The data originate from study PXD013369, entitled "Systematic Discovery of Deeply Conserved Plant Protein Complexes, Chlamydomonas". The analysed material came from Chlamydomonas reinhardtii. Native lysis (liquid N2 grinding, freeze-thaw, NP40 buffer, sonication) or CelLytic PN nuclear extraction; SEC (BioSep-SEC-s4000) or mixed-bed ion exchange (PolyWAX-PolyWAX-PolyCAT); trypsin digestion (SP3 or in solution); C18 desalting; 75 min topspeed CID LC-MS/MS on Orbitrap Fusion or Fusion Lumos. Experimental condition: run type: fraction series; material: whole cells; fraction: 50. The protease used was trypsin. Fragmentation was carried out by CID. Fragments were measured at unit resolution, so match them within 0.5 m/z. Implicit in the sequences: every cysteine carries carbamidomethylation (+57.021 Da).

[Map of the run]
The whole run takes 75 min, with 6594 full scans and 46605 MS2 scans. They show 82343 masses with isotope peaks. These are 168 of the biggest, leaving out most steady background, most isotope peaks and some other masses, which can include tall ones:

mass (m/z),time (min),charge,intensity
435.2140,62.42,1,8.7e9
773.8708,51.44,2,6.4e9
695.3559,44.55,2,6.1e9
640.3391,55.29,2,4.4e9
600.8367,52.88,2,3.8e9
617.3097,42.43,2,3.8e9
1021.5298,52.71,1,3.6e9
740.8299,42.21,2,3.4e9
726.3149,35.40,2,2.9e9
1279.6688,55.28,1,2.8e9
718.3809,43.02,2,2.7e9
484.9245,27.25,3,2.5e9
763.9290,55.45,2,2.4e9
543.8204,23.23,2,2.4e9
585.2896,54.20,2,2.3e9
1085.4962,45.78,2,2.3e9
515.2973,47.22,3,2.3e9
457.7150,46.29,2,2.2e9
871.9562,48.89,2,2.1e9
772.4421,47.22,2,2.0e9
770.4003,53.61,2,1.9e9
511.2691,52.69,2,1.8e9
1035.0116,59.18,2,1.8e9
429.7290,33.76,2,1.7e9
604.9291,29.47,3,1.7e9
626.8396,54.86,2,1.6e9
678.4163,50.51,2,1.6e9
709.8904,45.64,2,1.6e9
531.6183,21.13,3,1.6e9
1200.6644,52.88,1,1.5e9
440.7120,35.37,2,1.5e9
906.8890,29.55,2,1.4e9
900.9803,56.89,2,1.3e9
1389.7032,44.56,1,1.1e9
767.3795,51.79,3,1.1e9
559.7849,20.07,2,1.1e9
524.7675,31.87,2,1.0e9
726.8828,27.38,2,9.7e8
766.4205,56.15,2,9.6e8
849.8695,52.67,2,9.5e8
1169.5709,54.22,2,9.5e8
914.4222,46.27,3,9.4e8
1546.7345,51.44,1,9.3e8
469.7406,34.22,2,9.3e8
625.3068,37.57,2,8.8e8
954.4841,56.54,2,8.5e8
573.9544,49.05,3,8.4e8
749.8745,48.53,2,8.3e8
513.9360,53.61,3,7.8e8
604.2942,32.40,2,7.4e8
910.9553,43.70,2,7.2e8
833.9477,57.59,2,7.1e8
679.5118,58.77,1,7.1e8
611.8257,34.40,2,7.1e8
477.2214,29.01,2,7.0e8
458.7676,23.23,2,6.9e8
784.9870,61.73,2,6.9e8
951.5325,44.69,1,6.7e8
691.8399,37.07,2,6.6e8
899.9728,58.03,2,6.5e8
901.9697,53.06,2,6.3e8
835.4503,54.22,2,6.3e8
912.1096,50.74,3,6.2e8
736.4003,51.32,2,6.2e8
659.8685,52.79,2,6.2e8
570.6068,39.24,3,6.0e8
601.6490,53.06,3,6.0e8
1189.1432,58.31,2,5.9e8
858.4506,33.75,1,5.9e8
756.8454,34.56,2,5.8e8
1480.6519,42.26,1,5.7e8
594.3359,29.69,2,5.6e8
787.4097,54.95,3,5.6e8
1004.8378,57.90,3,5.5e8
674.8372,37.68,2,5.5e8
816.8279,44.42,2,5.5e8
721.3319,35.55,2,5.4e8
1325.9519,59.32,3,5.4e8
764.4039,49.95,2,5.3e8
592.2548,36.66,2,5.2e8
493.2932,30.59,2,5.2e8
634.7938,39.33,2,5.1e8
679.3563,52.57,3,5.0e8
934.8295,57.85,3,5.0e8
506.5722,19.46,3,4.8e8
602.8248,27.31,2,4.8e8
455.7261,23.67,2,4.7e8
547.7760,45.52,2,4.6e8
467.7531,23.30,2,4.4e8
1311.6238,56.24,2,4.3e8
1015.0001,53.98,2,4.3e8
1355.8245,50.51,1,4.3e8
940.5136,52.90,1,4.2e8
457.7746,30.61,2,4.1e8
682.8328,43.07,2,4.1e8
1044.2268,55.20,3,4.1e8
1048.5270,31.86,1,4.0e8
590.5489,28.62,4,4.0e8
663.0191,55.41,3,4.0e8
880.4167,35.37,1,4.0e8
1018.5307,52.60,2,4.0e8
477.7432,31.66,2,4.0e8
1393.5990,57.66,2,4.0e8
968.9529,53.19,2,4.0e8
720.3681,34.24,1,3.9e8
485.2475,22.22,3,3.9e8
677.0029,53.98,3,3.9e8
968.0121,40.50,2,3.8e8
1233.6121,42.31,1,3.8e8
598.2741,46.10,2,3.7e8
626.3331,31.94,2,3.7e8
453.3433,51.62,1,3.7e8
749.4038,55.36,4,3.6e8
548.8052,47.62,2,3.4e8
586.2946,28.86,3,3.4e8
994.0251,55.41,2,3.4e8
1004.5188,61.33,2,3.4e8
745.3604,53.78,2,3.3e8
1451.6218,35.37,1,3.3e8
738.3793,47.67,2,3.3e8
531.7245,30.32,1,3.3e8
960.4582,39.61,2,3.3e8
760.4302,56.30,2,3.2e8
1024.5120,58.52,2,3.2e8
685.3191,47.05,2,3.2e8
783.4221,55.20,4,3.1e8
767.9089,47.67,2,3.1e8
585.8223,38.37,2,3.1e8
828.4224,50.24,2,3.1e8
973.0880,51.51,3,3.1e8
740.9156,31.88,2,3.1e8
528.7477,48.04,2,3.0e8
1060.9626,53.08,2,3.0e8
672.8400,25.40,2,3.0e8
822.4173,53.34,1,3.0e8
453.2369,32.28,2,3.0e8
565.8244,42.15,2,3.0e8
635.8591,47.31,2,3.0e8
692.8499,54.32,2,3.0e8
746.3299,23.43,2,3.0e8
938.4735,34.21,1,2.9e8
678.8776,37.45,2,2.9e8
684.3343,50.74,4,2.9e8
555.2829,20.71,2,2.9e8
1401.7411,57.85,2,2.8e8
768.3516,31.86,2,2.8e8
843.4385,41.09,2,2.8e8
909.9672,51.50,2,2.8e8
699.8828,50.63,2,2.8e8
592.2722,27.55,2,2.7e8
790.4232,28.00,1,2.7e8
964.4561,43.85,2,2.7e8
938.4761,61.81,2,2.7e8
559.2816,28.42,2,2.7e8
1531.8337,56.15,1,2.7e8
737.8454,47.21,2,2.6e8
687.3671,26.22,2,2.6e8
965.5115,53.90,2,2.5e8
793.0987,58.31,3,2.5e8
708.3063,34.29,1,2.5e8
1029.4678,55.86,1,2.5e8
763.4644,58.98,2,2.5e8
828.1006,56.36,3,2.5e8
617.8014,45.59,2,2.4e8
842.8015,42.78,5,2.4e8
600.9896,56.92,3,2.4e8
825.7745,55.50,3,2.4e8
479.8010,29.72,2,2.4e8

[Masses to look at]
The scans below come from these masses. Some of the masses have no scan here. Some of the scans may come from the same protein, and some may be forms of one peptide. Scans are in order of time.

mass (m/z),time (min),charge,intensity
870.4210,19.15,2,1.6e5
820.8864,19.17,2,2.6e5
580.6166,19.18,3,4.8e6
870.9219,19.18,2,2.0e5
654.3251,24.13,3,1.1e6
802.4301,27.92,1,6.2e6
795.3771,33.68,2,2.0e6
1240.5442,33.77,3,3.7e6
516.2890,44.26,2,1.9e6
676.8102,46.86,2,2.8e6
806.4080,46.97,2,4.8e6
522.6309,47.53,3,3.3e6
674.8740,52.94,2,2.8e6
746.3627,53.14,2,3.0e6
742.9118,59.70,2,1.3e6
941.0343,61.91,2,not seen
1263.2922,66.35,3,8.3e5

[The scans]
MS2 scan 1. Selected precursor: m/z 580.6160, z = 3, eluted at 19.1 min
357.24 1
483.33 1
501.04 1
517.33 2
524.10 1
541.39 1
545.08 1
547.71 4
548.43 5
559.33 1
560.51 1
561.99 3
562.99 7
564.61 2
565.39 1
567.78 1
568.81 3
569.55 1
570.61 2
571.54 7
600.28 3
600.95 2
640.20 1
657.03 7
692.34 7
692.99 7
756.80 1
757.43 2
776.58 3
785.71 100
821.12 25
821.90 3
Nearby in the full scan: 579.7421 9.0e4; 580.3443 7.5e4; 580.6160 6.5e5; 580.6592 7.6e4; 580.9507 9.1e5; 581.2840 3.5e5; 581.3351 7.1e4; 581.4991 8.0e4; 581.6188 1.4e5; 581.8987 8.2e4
Peak labels:
657.03: y11²⁺
692.34: y12²⁺
785.71: y14²⁺
821.12: y15²⁺
Rank 1: VAGEALAYAHDTQHEK
Assignment confidence: 0.99
From: 26S proteasome non-ATPase regulatory subunit 1 homolog (CHLRE_17g727950v5, A0A2K3CQS9)

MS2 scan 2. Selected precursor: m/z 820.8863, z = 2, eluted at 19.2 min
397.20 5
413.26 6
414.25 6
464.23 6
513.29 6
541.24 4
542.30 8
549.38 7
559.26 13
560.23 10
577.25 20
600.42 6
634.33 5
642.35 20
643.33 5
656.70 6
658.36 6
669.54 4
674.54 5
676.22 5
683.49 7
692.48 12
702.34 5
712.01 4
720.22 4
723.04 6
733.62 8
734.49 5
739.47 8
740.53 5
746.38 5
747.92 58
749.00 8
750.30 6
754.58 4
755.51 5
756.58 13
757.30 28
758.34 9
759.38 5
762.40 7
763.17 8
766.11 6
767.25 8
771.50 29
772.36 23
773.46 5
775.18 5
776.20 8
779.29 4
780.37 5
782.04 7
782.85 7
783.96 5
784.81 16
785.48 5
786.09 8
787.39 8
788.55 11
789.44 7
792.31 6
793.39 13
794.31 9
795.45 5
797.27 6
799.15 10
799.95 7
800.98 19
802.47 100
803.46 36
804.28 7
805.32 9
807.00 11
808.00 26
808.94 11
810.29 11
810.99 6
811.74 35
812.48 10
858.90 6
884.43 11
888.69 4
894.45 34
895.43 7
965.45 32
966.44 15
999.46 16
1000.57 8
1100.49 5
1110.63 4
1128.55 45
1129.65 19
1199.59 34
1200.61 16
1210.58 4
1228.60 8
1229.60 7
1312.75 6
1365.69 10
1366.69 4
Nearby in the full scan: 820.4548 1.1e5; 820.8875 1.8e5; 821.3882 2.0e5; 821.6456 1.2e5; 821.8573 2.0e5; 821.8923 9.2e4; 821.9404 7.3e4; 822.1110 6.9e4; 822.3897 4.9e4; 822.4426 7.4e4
Peak labels:
413.26: y3
541.24: y4
642.35: y5
757.30: y6
894.45: y7
965.45: y8
1128.55: y9
1199.59: y10
692.48: y12²⁺
513.29: b6
884.43: b9
999.46: b10
1100.49: b11
1228.60: b12
1365.69: b13
658.36: b7-H2O
1210.58: b12-H2O
747.92: b14²⁺ or y13-H2O²⁺
811.74: precursor-H2O²⁺
643.33: y5 isotope
758.34: y6 isotope
895.43: y7 isotope
966.44: y8 isotope
1000.57: b10 isotope
1129.65: y9 isotope
1200.61: y10 isotope
1229.60: b12 isotope
Rank 1: AGEALAYAHDTQHEK
Assignment confidence: 0.99
From: 26S proteasome non-ATPase regulatory subunit 1 homolog (CHLRE_17g727950v5, A0A2K3CQS9)

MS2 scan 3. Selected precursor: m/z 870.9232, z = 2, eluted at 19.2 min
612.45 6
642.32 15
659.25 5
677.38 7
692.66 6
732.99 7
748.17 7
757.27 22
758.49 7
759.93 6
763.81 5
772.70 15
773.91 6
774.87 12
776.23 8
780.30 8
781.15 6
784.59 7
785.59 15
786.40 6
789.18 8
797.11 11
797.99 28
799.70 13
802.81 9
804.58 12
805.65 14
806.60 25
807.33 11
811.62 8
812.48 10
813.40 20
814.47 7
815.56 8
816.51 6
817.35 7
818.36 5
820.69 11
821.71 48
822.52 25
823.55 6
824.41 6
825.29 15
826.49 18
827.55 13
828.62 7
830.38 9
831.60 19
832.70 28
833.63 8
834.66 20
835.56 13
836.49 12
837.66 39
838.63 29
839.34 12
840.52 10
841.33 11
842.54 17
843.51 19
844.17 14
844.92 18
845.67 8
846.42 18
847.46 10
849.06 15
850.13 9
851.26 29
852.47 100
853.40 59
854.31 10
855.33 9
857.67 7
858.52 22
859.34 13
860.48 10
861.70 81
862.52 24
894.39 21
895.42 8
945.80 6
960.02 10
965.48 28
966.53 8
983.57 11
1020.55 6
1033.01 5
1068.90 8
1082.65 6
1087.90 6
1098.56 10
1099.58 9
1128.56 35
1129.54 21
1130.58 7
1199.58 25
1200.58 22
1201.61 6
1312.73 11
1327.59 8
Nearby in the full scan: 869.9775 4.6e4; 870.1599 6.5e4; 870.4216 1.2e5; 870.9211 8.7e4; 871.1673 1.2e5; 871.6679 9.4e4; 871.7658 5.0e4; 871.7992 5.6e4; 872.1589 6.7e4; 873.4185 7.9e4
Peak labels:
642.32: y5
757.27: y6
894.39: y7
965.48: y8
1128.56: y9
1312.73: y11
785.59: y14²⁺
612.45: b7
846.42: b9
983.57: b10
1098.56: b11
1327.59: b13
1199.58: y10 or b12
861.70: precursor-H2O²⁺
847.46: b9 isotope
895.42: y7 isotope
966.53: y8 isotope
1129.54: y9 isotope
Rank 1: VAGEALAYAHDTQHEK picked at isotope +1
Assignment confidence: 0.99
From: 26S proteasome non-ATPase regulatory subunit 1 homolog (CHLRE_17g727950v5, A0A2K3CQS9)

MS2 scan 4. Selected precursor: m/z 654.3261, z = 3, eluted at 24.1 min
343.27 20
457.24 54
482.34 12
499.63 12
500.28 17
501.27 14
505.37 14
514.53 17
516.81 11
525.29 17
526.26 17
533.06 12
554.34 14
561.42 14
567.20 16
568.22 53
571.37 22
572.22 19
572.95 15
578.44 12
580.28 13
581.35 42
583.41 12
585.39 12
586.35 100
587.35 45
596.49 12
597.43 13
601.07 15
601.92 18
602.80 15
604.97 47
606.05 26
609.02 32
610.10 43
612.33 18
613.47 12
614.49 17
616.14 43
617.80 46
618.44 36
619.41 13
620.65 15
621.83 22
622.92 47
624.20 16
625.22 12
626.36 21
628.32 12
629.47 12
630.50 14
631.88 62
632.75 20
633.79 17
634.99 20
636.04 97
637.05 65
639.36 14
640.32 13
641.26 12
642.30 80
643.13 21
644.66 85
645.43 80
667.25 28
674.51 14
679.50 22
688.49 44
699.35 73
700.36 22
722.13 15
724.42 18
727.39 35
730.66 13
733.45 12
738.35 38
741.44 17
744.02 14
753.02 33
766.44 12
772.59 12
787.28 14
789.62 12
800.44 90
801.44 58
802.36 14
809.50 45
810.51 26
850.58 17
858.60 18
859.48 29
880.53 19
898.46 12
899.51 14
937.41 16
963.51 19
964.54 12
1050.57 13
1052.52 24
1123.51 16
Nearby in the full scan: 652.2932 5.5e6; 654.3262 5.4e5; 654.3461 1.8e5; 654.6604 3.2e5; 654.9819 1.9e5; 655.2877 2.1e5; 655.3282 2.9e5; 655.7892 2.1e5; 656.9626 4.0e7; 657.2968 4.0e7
Peak labels:
343.27: y3
457.24: y4
586.35: y5
699.35: y6
800.44: y7
963.51: y8
482.34: y8²⁺
1050.57: y9
617.80: y11²⁺
859.48: y15²⁺
616.14: y16³⁺
727.39: b6
581.35: b10²⁺
631.88: b11²⁺
688.49: b12²⁺
753.02: b13²⁺
858.60: b15²⁺
580.28: b5-H2O
587.35: y5 isotope
700.36: y6 isotope
801.44: y7 isotope
964.54: y8 isotope
Rank 1: DKKEPEPSSYTLENPAR
Assignment confidence: 0.99
From: 26S proteasome non-ATPase regulatory subunit 1 homolog (CHLRE_17g727950v5, A0A2K3CQS9)

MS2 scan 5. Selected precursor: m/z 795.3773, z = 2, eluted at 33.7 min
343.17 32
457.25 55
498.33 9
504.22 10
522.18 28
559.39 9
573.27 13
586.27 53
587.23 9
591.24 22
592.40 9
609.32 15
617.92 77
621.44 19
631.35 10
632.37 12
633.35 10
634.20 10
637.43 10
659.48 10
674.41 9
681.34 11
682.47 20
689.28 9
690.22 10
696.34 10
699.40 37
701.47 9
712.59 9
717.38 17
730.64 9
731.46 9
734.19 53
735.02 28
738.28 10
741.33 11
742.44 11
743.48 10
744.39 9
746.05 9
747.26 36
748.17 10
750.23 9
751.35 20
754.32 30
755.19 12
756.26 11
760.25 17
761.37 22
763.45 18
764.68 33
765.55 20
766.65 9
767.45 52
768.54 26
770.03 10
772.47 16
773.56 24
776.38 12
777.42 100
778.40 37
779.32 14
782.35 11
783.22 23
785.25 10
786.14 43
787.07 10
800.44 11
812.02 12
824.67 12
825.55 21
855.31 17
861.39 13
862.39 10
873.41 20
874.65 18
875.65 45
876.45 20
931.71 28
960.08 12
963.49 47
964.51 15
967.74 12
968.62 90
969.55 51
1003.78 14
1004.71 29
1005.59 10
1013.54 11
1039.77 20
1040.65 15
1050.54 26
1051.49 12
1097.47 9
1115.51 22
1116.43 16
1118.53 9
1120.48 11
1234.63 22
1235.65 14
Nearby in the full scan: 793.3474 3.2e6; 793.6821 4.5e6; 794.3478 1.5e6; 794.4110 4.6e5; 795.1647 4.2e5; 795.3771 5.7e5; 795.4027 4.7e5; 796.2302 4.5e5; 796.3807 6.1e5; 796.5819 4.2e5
Against scan 4, this peptide measures about 371.22 Da lighter. Recurring here: scan 4's y3, y4, y5, y6, y7, y8, y9 and y11²⁺.
Peak labels:
343.17: y3
457.25: y4
586.27: y5
699.40: y6
800.44: y7
963.49: y8
1050.54: y9
1234.63: y11
617.92: y11²⁺
681.34: y6-H2O
1120.48: y10-NH3
522.18: b5-H2O
873.41: b8-H2O
1115.51: b10-H2O
786.14: precursor-H2O²⁺
587.23: y5 isotope
964.51: y8 isotope
1051.49: y9 isotope
1116.43: b10-H2O isotope
1235.65: y11 isotope
Rank 1: EPEPSSYTLENPAR
Assignment confidence: 0.99
From: 26S proteasome non-ATPase regulatory subunit 1 homolog (CHLRE_17g727950v5, A0A2K3CQS9)

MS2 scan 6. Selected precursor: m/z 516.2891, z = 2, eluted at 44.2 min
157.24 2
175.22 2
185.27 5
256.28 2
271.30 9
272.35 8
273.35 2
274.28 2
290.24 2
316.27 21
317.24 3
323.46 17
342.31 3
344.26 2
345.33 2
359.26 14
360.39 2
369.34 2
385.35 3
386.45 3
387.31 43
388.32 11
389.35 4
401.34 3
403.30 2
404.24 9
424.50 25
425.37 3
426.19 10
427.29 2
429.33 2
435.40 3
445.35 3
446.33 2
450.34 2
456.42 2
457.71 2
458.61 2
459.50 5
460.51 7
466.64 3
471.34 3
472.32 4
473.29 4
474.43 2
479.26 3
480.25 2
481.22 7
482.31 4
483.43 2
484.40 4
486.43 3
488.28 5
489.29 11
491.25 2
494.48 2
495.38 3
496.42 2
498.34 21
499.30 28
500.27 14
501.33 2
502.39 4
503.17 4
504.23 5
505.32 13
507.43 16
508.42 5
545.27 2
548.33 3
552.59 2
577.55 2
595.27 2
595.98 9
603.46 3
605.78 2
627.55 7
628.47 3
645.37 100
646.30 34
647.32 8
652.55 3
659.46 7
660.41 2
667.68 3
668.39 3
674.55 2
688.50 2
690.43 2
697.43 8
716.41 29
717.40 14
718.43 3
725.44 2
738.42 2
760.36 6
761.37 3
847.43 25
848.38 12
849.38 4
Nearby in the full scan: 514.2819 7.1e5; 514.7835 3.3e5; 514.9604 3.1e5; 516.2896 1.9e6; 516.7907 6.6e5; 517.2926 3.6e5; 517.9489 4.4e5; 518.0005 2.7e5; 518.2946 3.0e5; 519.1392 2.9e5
Peak labels:
175.22: y1
385.35: y3
548.33: y4
645.37: y5
323.46: y5²⁺
716.41: y6
847.43: y7
424.50: y7²⁺
316.27: b3
387.31: b4
484.40: b5
760.36: b7
507.43: precursor-H2O²⁺
388.32: b4 isotope
646.30: y5 isotope
717.40: y6 isotope
761.37: b7 isotope
848.38: y7 isotope
Rank 1: ALMAPYLPR
Assignment confidence: 0.99
From: 26S proteasome non-ATPase regulatory subunit 1 homolog (CHLRE_17g727950v5, A0A2K3CQS9)

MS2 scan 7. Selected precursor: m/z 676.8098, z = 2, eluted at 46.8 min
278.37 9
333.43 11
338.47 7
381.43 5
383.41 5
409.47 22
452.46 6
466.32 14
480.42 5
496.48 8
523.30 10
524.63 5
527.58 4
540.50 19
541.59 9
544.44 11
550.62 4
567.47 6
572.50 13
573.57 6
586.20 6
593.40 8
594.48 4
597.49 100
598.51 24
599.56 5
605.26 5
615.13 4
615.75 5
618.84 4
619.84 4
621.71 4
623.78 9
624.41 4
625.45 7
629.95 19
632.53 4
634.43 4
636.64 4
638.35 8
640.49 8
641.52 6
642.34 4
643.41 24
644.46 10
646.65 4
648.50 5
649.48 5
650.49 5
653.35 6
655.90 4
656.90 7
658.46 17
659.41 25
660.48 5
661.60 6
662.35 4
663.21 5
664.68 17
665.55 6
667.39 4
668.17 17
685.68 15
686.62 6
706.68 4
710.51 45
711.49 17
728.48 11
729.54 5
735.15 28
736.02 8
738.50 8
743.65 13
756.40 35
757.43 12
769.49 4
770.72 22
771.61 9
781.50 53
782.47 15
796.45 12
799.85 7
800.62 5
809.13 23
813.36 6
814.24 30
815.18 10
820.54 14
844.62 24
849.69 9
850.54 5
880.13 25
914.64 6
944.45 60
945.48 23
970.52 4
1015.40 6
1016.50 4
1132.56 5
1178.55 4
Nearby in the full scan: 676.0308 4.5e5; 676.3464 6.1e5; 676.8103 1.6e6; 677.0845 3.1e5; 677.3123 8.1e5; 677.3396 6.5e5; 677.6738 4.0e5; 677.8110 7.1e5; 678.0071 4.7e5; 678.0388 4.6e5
Peak labels:
338.47: y2
540.50: y4
597.49: y5
710.51: y6
781.50: y7
1132.56: y10
278.37: b3
572.50: b5
643.41: b6
756.40: b7
813.36: b8
1178.55: b11
523.30: y4-NH3
625.45: b6-H2O
738.50: b7-H2O
381.43: a4
544.44: a5
409.47: y3 or b4
944.45: y8 or b9
668.17: precursor-H2O²⁺
541.59: y4 isotope
573.57: b5 isotope
598.51: y5 isotope
644.46: b6 isotope
711.49: y6 isotope
757.43: b7 isotope
782.47: y7 isotope
Rank 1: YGGMYAIGMAYR
Assignment confidence: 0.99
From: 26S proteasome non-ATPase regulatory subunit 1 homolog (CHLRE_17g727950v5, A0A2K3CQS9)

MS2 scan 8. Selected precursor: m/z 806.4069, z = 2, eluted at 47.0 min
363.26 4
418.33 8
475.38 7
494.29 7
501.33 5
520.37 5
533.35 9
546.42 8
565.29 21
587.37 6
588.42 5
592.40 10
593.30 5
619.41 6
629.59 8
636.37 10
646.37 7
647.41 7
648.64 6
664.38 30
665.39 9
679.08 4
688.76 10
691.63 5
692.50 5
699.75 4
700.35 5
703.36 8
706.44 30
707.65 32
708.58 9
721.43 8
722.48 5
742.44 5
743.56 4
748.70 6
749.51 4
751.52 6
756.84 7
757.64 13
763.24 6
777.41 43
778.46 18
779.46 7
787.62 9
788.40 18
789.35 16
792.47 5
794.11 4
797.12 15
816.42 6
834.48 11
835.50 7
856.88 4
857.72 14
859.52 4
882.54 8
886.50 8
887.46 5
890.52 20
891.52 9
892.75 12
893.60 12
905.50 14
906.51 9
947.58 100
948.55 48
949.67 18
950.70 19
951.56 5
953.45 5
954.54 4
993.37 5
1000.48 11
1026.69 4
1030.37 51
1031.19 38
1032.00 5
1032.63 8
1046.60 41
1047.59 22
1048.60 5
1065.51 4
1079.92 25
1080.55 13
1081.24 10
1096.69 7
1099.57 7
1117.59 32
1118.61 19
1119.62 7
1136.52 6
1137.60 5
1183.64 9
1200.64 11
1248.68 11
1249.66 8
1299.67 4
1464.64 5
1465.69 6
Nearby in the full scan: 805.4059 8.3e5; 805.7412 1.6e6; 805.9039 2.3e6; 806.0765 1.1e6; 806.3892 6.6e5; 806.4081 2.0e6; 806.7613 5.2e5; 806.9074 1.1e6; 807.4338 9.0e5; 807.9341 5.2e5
Peak labels:
418.33: y4
475.38: y5
546.42: y6
706.44: y7
777.41: y8
890.52: y9
947.58: y10
1046.60: y11
1117.59: y12
1248.68: y13
363.26: b4
494.29: b5
565.29: b6
664.38: b7
721.43: b8
834.48: b9
905.50: b10
1065.51: b11
1136.52: b12
1464.64: b16
1099.57: y12-H2O
646.37: b7-H2O
703.36: b8-H2O
816.42: b9-H2O
636.37: a7
797.12: precursor-H2O²⁺
665.39: b7 isotope
722.48: b8 isotope
778.46: y8 isotope
835.50: b9 isotope
891.52: y9 isotope
906.51: b10 isotope
948.55: y10 isotope
1047.59: y11 isotope
1118.61: y12 isotope
1137.60: b12 isotope
1249.66: y13 isotope
Rank 1: YGAAMAVGLACAGTGLK picked at isotope +1
Assignment confidence: 0.99
From: 26S proteasome non-ATPase regulatory subunit 1 homolog (CHLRE_17g727950v5, A0A2K3CQS9)

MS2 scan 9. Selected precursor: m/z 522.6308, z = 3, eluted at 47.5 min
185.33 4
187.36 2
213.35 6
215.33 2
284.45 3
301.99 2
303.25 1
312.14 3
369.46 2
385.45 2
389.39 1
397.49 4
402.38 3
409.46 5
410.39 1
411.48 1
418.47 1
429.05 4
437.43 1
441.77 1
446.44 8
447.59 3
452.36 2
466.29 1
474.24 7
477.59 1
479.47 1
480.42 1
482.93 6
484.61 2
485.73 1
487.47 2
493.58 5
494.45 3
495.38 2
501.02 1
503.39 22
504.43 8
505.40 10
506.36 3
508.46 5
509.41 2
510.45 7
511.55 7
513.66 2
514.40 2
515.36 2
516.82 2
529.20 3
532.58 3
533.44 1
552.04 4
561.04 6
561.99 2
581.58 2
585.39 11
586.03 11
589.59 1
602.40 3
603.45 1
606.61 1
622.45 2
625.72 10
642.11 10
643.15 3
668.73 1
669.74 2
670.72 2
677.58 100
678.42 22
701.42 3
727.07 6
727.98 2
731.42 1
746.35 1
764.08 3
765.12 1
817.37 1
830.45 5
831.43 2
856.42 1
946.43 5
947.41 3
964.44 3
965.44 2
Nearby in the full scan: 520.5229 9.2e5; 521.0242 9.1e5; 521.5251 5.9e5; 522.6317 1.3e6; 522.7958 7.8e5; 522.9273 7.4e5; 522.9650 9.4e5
Peak labels:
508.46: y4
429.05: y7²⁺
529.20: y9²⁺
585.39: y10²⁺
642.11: y11²⁺
677.58: y12²⁺
727.07: y13²⁺
213.35: b2
284.45: b3
397.49: b4
510.45: b5
185.33: a2
509.41: y4 isotope
Rank 1: IVALLAESFNPHVR
Assignment confidence: 0.99
From: 26S proteasome non-ATPase regulatory subunit 1 homolog (CHLRE_17g727950v5, A0A2K3CQS9)

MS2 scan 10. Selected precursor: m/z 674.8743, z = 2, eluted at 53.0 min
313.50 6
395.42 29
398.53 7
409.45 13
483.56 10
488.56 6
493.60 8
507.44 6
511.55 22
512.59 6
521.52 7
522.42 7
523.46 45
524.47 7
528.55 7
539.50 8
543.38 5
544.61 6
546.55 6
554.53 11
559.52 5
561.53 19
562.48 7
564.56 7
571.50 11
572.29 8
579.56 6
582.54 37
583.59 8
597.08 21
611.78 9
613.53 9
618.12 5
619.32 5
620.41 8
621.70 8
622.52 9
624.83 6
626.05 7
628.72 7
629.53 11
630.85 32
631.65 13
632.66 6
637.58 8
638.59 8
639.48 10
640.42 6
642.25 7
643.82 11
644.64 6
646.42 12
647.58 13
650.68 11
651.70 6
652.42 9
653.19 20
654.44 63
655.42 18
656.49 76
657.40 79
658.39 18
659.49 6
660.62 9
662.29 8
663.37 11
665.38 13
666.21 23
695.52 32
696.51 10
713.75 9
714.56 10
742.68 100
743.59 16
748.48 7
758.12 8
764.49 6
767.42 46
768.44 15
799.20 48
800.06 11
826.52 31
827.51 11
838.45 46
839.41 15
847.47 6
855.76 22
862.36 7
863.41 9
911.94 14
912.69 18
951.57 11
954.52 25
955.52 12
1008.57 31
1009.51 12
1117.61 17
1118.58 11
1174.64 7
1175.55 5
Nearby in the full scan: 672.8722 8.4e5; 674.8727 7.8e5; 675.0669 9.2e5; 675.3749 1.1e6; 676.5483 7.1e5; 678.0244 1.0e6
Peak labels:
395.42: y3
523.46: y4
654.44: y5
767.42: y6
838.45: y7
951.57: y8
1008.57: y9
561.53: y10²⁺
597.08: y11²⁺
646.42: y12²⁺
511.55: b6
582.54: b7
695.52: b8
826.52: b9
954.52: b10
1117.61: b11
1174.64: b12
666.21: precursor-H2O²⁺
512.59: b6 isotope
524.47: y4 isotope
583.59: b7 isotope
655.42: y5 isotope
696.51: b8 isotope
768.44: y6 isotope
827.51: b9 isotope
839.41: y7 isotope
955.52: b10 isotope
1009.51: y9 isotope
1118.58: b11 isotope
1175.55: b12 isotope
Rank 1: GVALGLALMQYGR
Assignment confidence: 0.99
From: 26S proteasome non-ATPase regulatory subunit 1 homolog (CHLRE_17g727950v5, A0A2K3CQS9)

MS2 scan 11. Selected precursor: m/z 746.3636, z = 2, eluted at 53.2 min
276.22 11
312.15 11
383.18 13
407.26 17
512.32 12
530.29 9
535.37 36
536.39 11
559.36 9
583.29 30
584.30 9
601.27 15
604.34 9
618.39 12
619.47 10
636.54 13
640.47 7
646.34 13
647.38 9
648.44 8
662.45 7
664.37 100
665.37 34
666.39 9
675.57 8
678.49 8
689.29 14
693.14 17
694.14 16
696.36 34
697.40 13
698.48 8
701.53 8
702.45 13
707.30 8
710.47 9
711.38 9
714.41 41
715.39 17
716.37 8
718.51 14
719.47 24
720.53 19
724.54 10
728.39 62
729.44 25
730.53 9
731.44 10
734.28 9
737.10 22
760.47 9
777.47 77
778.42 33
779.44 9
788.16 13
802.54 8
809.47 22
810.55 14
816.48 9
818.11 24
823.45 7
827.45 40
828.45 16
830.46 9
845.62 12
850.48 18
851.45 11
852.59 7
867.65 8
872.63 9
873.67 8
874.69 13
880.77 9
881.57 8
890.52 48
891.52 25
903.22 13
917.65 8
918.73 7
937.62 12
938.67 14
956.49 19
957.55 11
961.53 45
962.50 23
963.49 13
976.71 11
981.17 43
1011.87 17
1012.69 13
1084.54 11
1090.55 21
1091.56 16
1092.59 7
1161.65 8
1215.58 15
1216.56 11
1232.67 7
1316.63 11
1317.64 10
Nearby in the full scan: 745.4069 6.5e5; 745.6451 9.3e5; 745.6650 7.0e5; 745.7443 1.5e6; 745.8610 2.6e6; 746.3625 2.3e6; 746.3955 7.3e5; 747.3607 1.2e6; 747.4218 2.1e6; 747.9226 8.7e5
Peak labels:
276.22: y2
407.26: y3
535.37: y4
664.37: y5
777.47: y6
890.52: y7
961.53: y8
1090.55: y9
1161.65: y10
1232.67: y11
530.29: b5
601.27: b6
714.41: b7
827.45: b8
956.49: b9
1084.54: b10
1215.58: b11
1316.63: b12
646.34: y5-H2O
312.15: b3-H2O
383.18: b4-H2O
512.32: b5-H2O
583.29: b6-H2O
696.36: b7-H2O
809.47: b8-H2O
737.10: precursor-H2O²⁺
536.39: y4 isotope
584.30: b6-H2O isotope
665.37: y5 isotope
697.40: b7-H2O isotope
715.39: b7 isotope
778.42: y6 isotope
810.55: b8-H2O isotope
828.45: b8 isotope
891.52: y7 isotope
957.55: b9 isotope
962.50: y8 isotope
1091.56: y9 isotope
1216.56: b11 isotope
1317.64: b12 isotope
Rank 1: EEAAEALIEQMTR picked at isotope +1
Assignment confidence: 0.99
From: 26S proteasome non-ATPase regulatory subunit 1 homolog (CHLRE_17g727950v5, A0A2K3CQS9)

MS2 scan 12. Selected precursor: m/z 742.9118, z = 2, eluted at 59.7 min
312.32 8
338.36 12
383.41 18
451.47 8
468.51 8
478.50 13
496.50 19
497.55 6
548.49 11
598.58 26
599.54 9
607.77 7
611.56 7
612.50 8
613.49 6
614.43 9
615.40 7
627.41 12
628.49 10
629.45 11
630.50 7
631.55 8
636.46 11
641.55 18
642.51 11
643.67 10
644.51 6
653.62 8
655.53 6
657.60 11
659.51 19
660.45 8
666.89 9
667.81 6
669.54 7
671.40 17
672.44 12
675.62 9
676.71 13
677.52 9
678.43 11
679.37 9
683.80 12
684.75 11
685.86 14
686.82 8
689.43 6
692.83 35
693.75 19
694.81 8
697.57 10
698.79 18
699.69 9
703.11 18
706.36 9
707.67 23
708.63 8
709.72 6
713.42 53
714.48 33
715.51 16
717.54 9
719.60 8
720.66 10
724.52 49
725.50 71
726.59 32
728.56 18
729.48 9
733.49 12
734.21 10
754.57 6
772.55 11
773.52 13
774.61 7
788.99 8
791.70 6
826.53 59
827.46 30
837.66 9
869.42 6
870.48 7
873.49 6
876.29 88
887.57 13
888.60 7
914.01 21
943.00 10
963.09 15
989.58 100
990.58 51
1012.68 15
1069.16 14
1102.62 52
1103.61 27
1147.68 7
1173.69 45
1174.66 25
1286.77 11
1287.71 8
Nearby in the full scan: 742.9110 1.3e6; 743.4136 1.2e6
Peak labels:
338.36: y2
451.47: y3
598.58: y4
713.42: y5
826.53: y6
989.58: y7
1102.62: y8
1173.69: y9
1286.77: y10
692.83: y11²⁺
312.32: b3
383.41: b4
496.50: b5
659.51: b6
772.55: b7
887.57: b8
1147.68: b10
478.50: b5-H2O
754.57: b7-H2O
869.42: b8-H2O
734.21: precursor-H2O²⁺
497.55: b5 isotope
599.54: y4 isotope
660.45: b6 isotope
827.46: y6 isotope
888.60: b8 isotope
990.58: y7 isotope
1103.61: y8 isotope
1174.66: y9 isotope
1287.71: y10 isotope
Rank 1: TPIALYLDFLYR
Assignment confidence: 0.99
From: 26S proteasome non-ATPase regulatory subunit 1 homolog (CHLRE_17g727950v5, A0A2K3CQS9)

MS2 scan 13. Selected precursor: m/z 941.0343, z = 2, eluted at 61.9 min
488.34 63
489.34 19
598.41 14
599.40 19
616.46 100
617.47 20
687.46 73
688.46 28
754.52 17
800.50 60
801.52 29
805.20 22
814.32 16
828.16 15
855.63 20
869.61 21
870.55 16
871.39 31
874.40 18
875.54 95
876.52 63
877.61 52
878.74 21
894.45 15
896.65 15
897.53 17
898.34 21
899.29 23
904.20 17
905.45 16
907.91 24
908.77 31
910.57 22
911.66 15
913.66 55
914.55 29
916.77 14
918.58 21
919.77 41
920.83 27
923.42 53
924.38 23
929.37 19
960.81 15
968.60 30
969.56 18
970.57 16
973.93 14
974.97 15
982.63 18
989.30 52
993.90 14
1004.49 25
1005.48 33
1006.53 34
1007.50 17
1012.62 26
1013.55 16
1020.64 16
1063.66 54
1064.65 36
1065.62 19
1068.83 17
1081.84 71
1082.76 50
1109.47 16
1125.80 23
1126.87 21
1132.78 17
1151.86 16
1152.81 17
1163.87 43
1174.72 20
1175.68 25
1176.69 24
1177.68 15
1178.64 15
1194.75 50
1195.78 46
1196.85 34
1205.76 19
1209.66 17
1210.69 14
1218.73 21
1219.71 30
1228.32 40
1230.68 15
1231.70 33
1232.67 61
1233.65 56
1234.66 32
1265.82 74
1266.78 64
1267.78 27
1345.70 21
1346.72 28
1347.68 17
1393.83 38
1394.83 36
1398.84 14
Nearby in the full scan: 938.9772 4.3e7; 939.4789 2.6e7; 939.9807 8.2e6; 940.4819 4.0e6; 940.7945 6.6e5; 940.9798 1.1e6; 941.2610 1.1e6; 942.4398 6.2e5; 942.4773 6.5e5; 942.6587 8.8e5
Peak labels:
488.34: y4
616.46: y5
687.46: y6
800.50: y7
913.66: y8
1012.62: y9
1125.80: y10
1398.84: y13
869.61: b9
968.60: b10
1081.84: b11
1194.75: b12
1265.82: b13
1393.83: b14
598.41: y5-H2O
489.34: y4 isotope
617.47: y5 isotope
688.46: y6 isotope
801.52: y7 isotope
914.55: y8 isotope
969.56: b10 isotope
1013.55: y9 isotope
1082.76: b11 isotope
1195.78: b12 isotope
1266.78: b13 isotope
1394.83: b14 isotope
Rank 1: QGALIAMALVLIAQPESR
Assignment confidence: 0.99
From: 26S proteasome non-ATPase regulatory subunit 1 homolog (CHLRE_17g727950v5, A0A2K3CQS9)

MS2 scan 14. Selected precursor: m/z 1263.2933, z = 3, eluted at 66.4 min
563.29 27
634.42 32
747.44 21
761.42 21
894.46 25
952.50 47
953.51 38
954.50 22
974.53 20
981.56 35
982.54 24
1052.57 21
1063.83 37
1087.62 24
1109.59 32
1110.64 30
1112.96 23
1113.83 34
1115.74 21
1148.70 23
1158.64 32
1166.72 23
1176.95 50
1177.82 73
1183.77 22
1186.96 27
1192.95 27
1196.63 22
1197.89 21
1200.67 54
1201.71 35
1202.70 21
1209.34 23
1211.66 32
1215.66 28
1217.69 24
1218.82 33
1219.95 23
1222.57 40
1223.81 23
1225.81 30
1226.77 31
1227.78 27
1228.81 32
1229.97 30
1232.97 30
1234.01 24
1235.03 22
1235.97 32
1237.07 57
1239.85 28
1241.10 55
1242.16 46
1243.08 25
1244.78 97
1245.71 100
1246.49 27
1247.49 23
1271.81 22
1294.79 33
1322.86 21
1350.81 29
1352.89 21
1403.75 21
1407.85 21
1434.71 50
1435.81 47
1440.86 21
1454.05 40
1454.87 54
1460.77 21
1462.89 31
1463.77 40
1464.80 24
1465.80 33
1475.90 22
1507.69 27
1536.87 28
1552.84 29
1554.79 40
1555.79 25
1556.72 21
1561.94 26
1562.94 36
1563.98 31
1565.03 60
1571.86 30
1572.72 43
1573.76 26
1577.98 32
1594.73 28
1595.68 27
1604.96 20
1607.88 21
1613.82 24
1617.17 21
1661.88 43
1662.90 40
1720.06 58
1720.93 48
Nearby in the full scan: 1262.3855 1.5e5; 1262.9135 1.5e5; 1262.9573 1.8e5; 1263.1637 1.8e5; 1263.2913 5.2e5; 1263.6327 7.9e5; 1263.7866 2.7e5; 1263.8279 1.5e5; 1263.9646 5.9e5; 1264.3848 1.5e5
Peak labels:
563.29: y5
634.42: y6
747.44: y7
894.46: y8
981.56: y9
1109.59: y10
1222.57: y11
1465.80: y13
1594.73: y14
1063.83: y19²⁺
1112.96: y20²⁺
1176.95: y21²⁺
1350.81: y24²⁺
974.53: b9
1087.62: b10
1200.67: b11
1271.81: b12
1434.71: b13
1562.94: b14
1661.88: b15
1218.82: b22²⁺
1403.75: b25²⁺
1720.06: b31²⁺
982.54: y9 isotope
1201.71: b11 isotope
1435.81: b13 isotope
1563.98: b14 isotope
1595.68: y14 isotope
1662.90: b15 isotope
Rank 1: LITGSEDEELLAYQVGFDLVENELQSFLADVSSR picked at isotope +1
Assignment confidence: 0.90
From: 26S proteasome non-ATPase regulatory subunit 1 homolog (CHLRE_17g727950v5, A0A2K3CQS9)

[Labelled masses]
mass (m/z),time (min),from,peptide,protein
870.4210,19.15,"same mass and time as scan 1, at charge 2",VAGEALAYAHDTQHEK,26S proteasome non-ATPase regulatory subunit 1 homolog (A0A2K3CQS9)
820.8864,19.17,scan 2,AGEALAYAHDTQHEK,26S proteasome non-ATPase regulatory subunit 1 homolog (A0A2K3CQS9)
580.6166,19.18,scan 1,VAGEALAYAHDTQHEK,26S proteasome non-ATPase regulatory subunit 1 homolog (A0A2K3CQS9)
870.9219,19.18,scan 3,VAGEALAYAHDTQHEK picked at isotope +1,26S proteasome non-ATPase regulatory subunit 1 homolog (A0A2K3CQS9)
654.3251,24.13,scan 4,DKKEPEPSSYTLENPAR,26S proteasome non-ATPase regulatory subunit 1 homolog (A0A2K3CQS9)
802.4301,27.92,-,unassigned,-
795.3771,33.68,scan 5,EPEPSSYTLENPAR,26S proteasome non-ATPase regulatory subunit 1 homolog (A0A2K3CQS9)
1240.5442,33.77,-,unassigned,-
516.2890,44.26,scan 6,ALMAPYLPR,26S proteasome non-ATPase regulatory subunit 1 homolog (A0A2K3CQS9)
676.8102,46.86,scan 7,YGGMYAIGMAYR,26S proteasome non-ATPase regulatory subunit 1 homolog (A0A2K3CQS9)
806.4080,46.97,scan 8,YGAAMAVGLACAGTGLK picked at isotope +1,26S proteasome non-ATPase regulatory subunit 1 homolog (A0A2K3CQS9)
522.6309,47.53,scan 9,IVALLAESFNPHVR,26S proteasome non-ATPase regulatory subunit 1 homolog (A0A2K3CQS9)
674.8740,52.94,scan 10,GVALGLALMQYGR,26S proteasome non-ATPase regulatory subunit 1 homolog (A0A2K3CQS9)
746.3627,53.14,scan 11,EEAAEALIEQMTR picked at isotope +1,26S proteasome non-ATPase regulatory subunit 1 homolog (A0A2K3CQS9)
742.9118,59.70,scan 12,TPIALYLDFLYR,26S proteasome non-ATPase regulatory subunit 1 homolog (A0A2K3CQS9)
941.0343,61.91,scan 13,QGALIAMALVLIAQPESR,26S proteasome non-ATPase regulatory subunit 1 homolog (A0A2K3CQS9)
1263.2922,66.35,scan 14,LITGSEDEELLAYQVGFDLVENELQSFLADVSSR picked at isotope +1,26S proteasome non-ATPase regulatory subunit 1 homolog (A0A2K3CQS9)

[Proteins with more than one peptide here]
- Scans 1, 2, 3, 4, 5, 6, 7, 8, 9, 10, 11, 12, 13 and 14: 13 peptides of 26S proteasome non-ATPase regulatory subunit 1 homolog (CHLRE_17g727950v5, A0A2K3CQS9). These scans cover residues 242-275, 341-352, 431-439, 544-559, 563-588, 596-607, 652-682, 701-718 and 917-933 of its 1034 residues.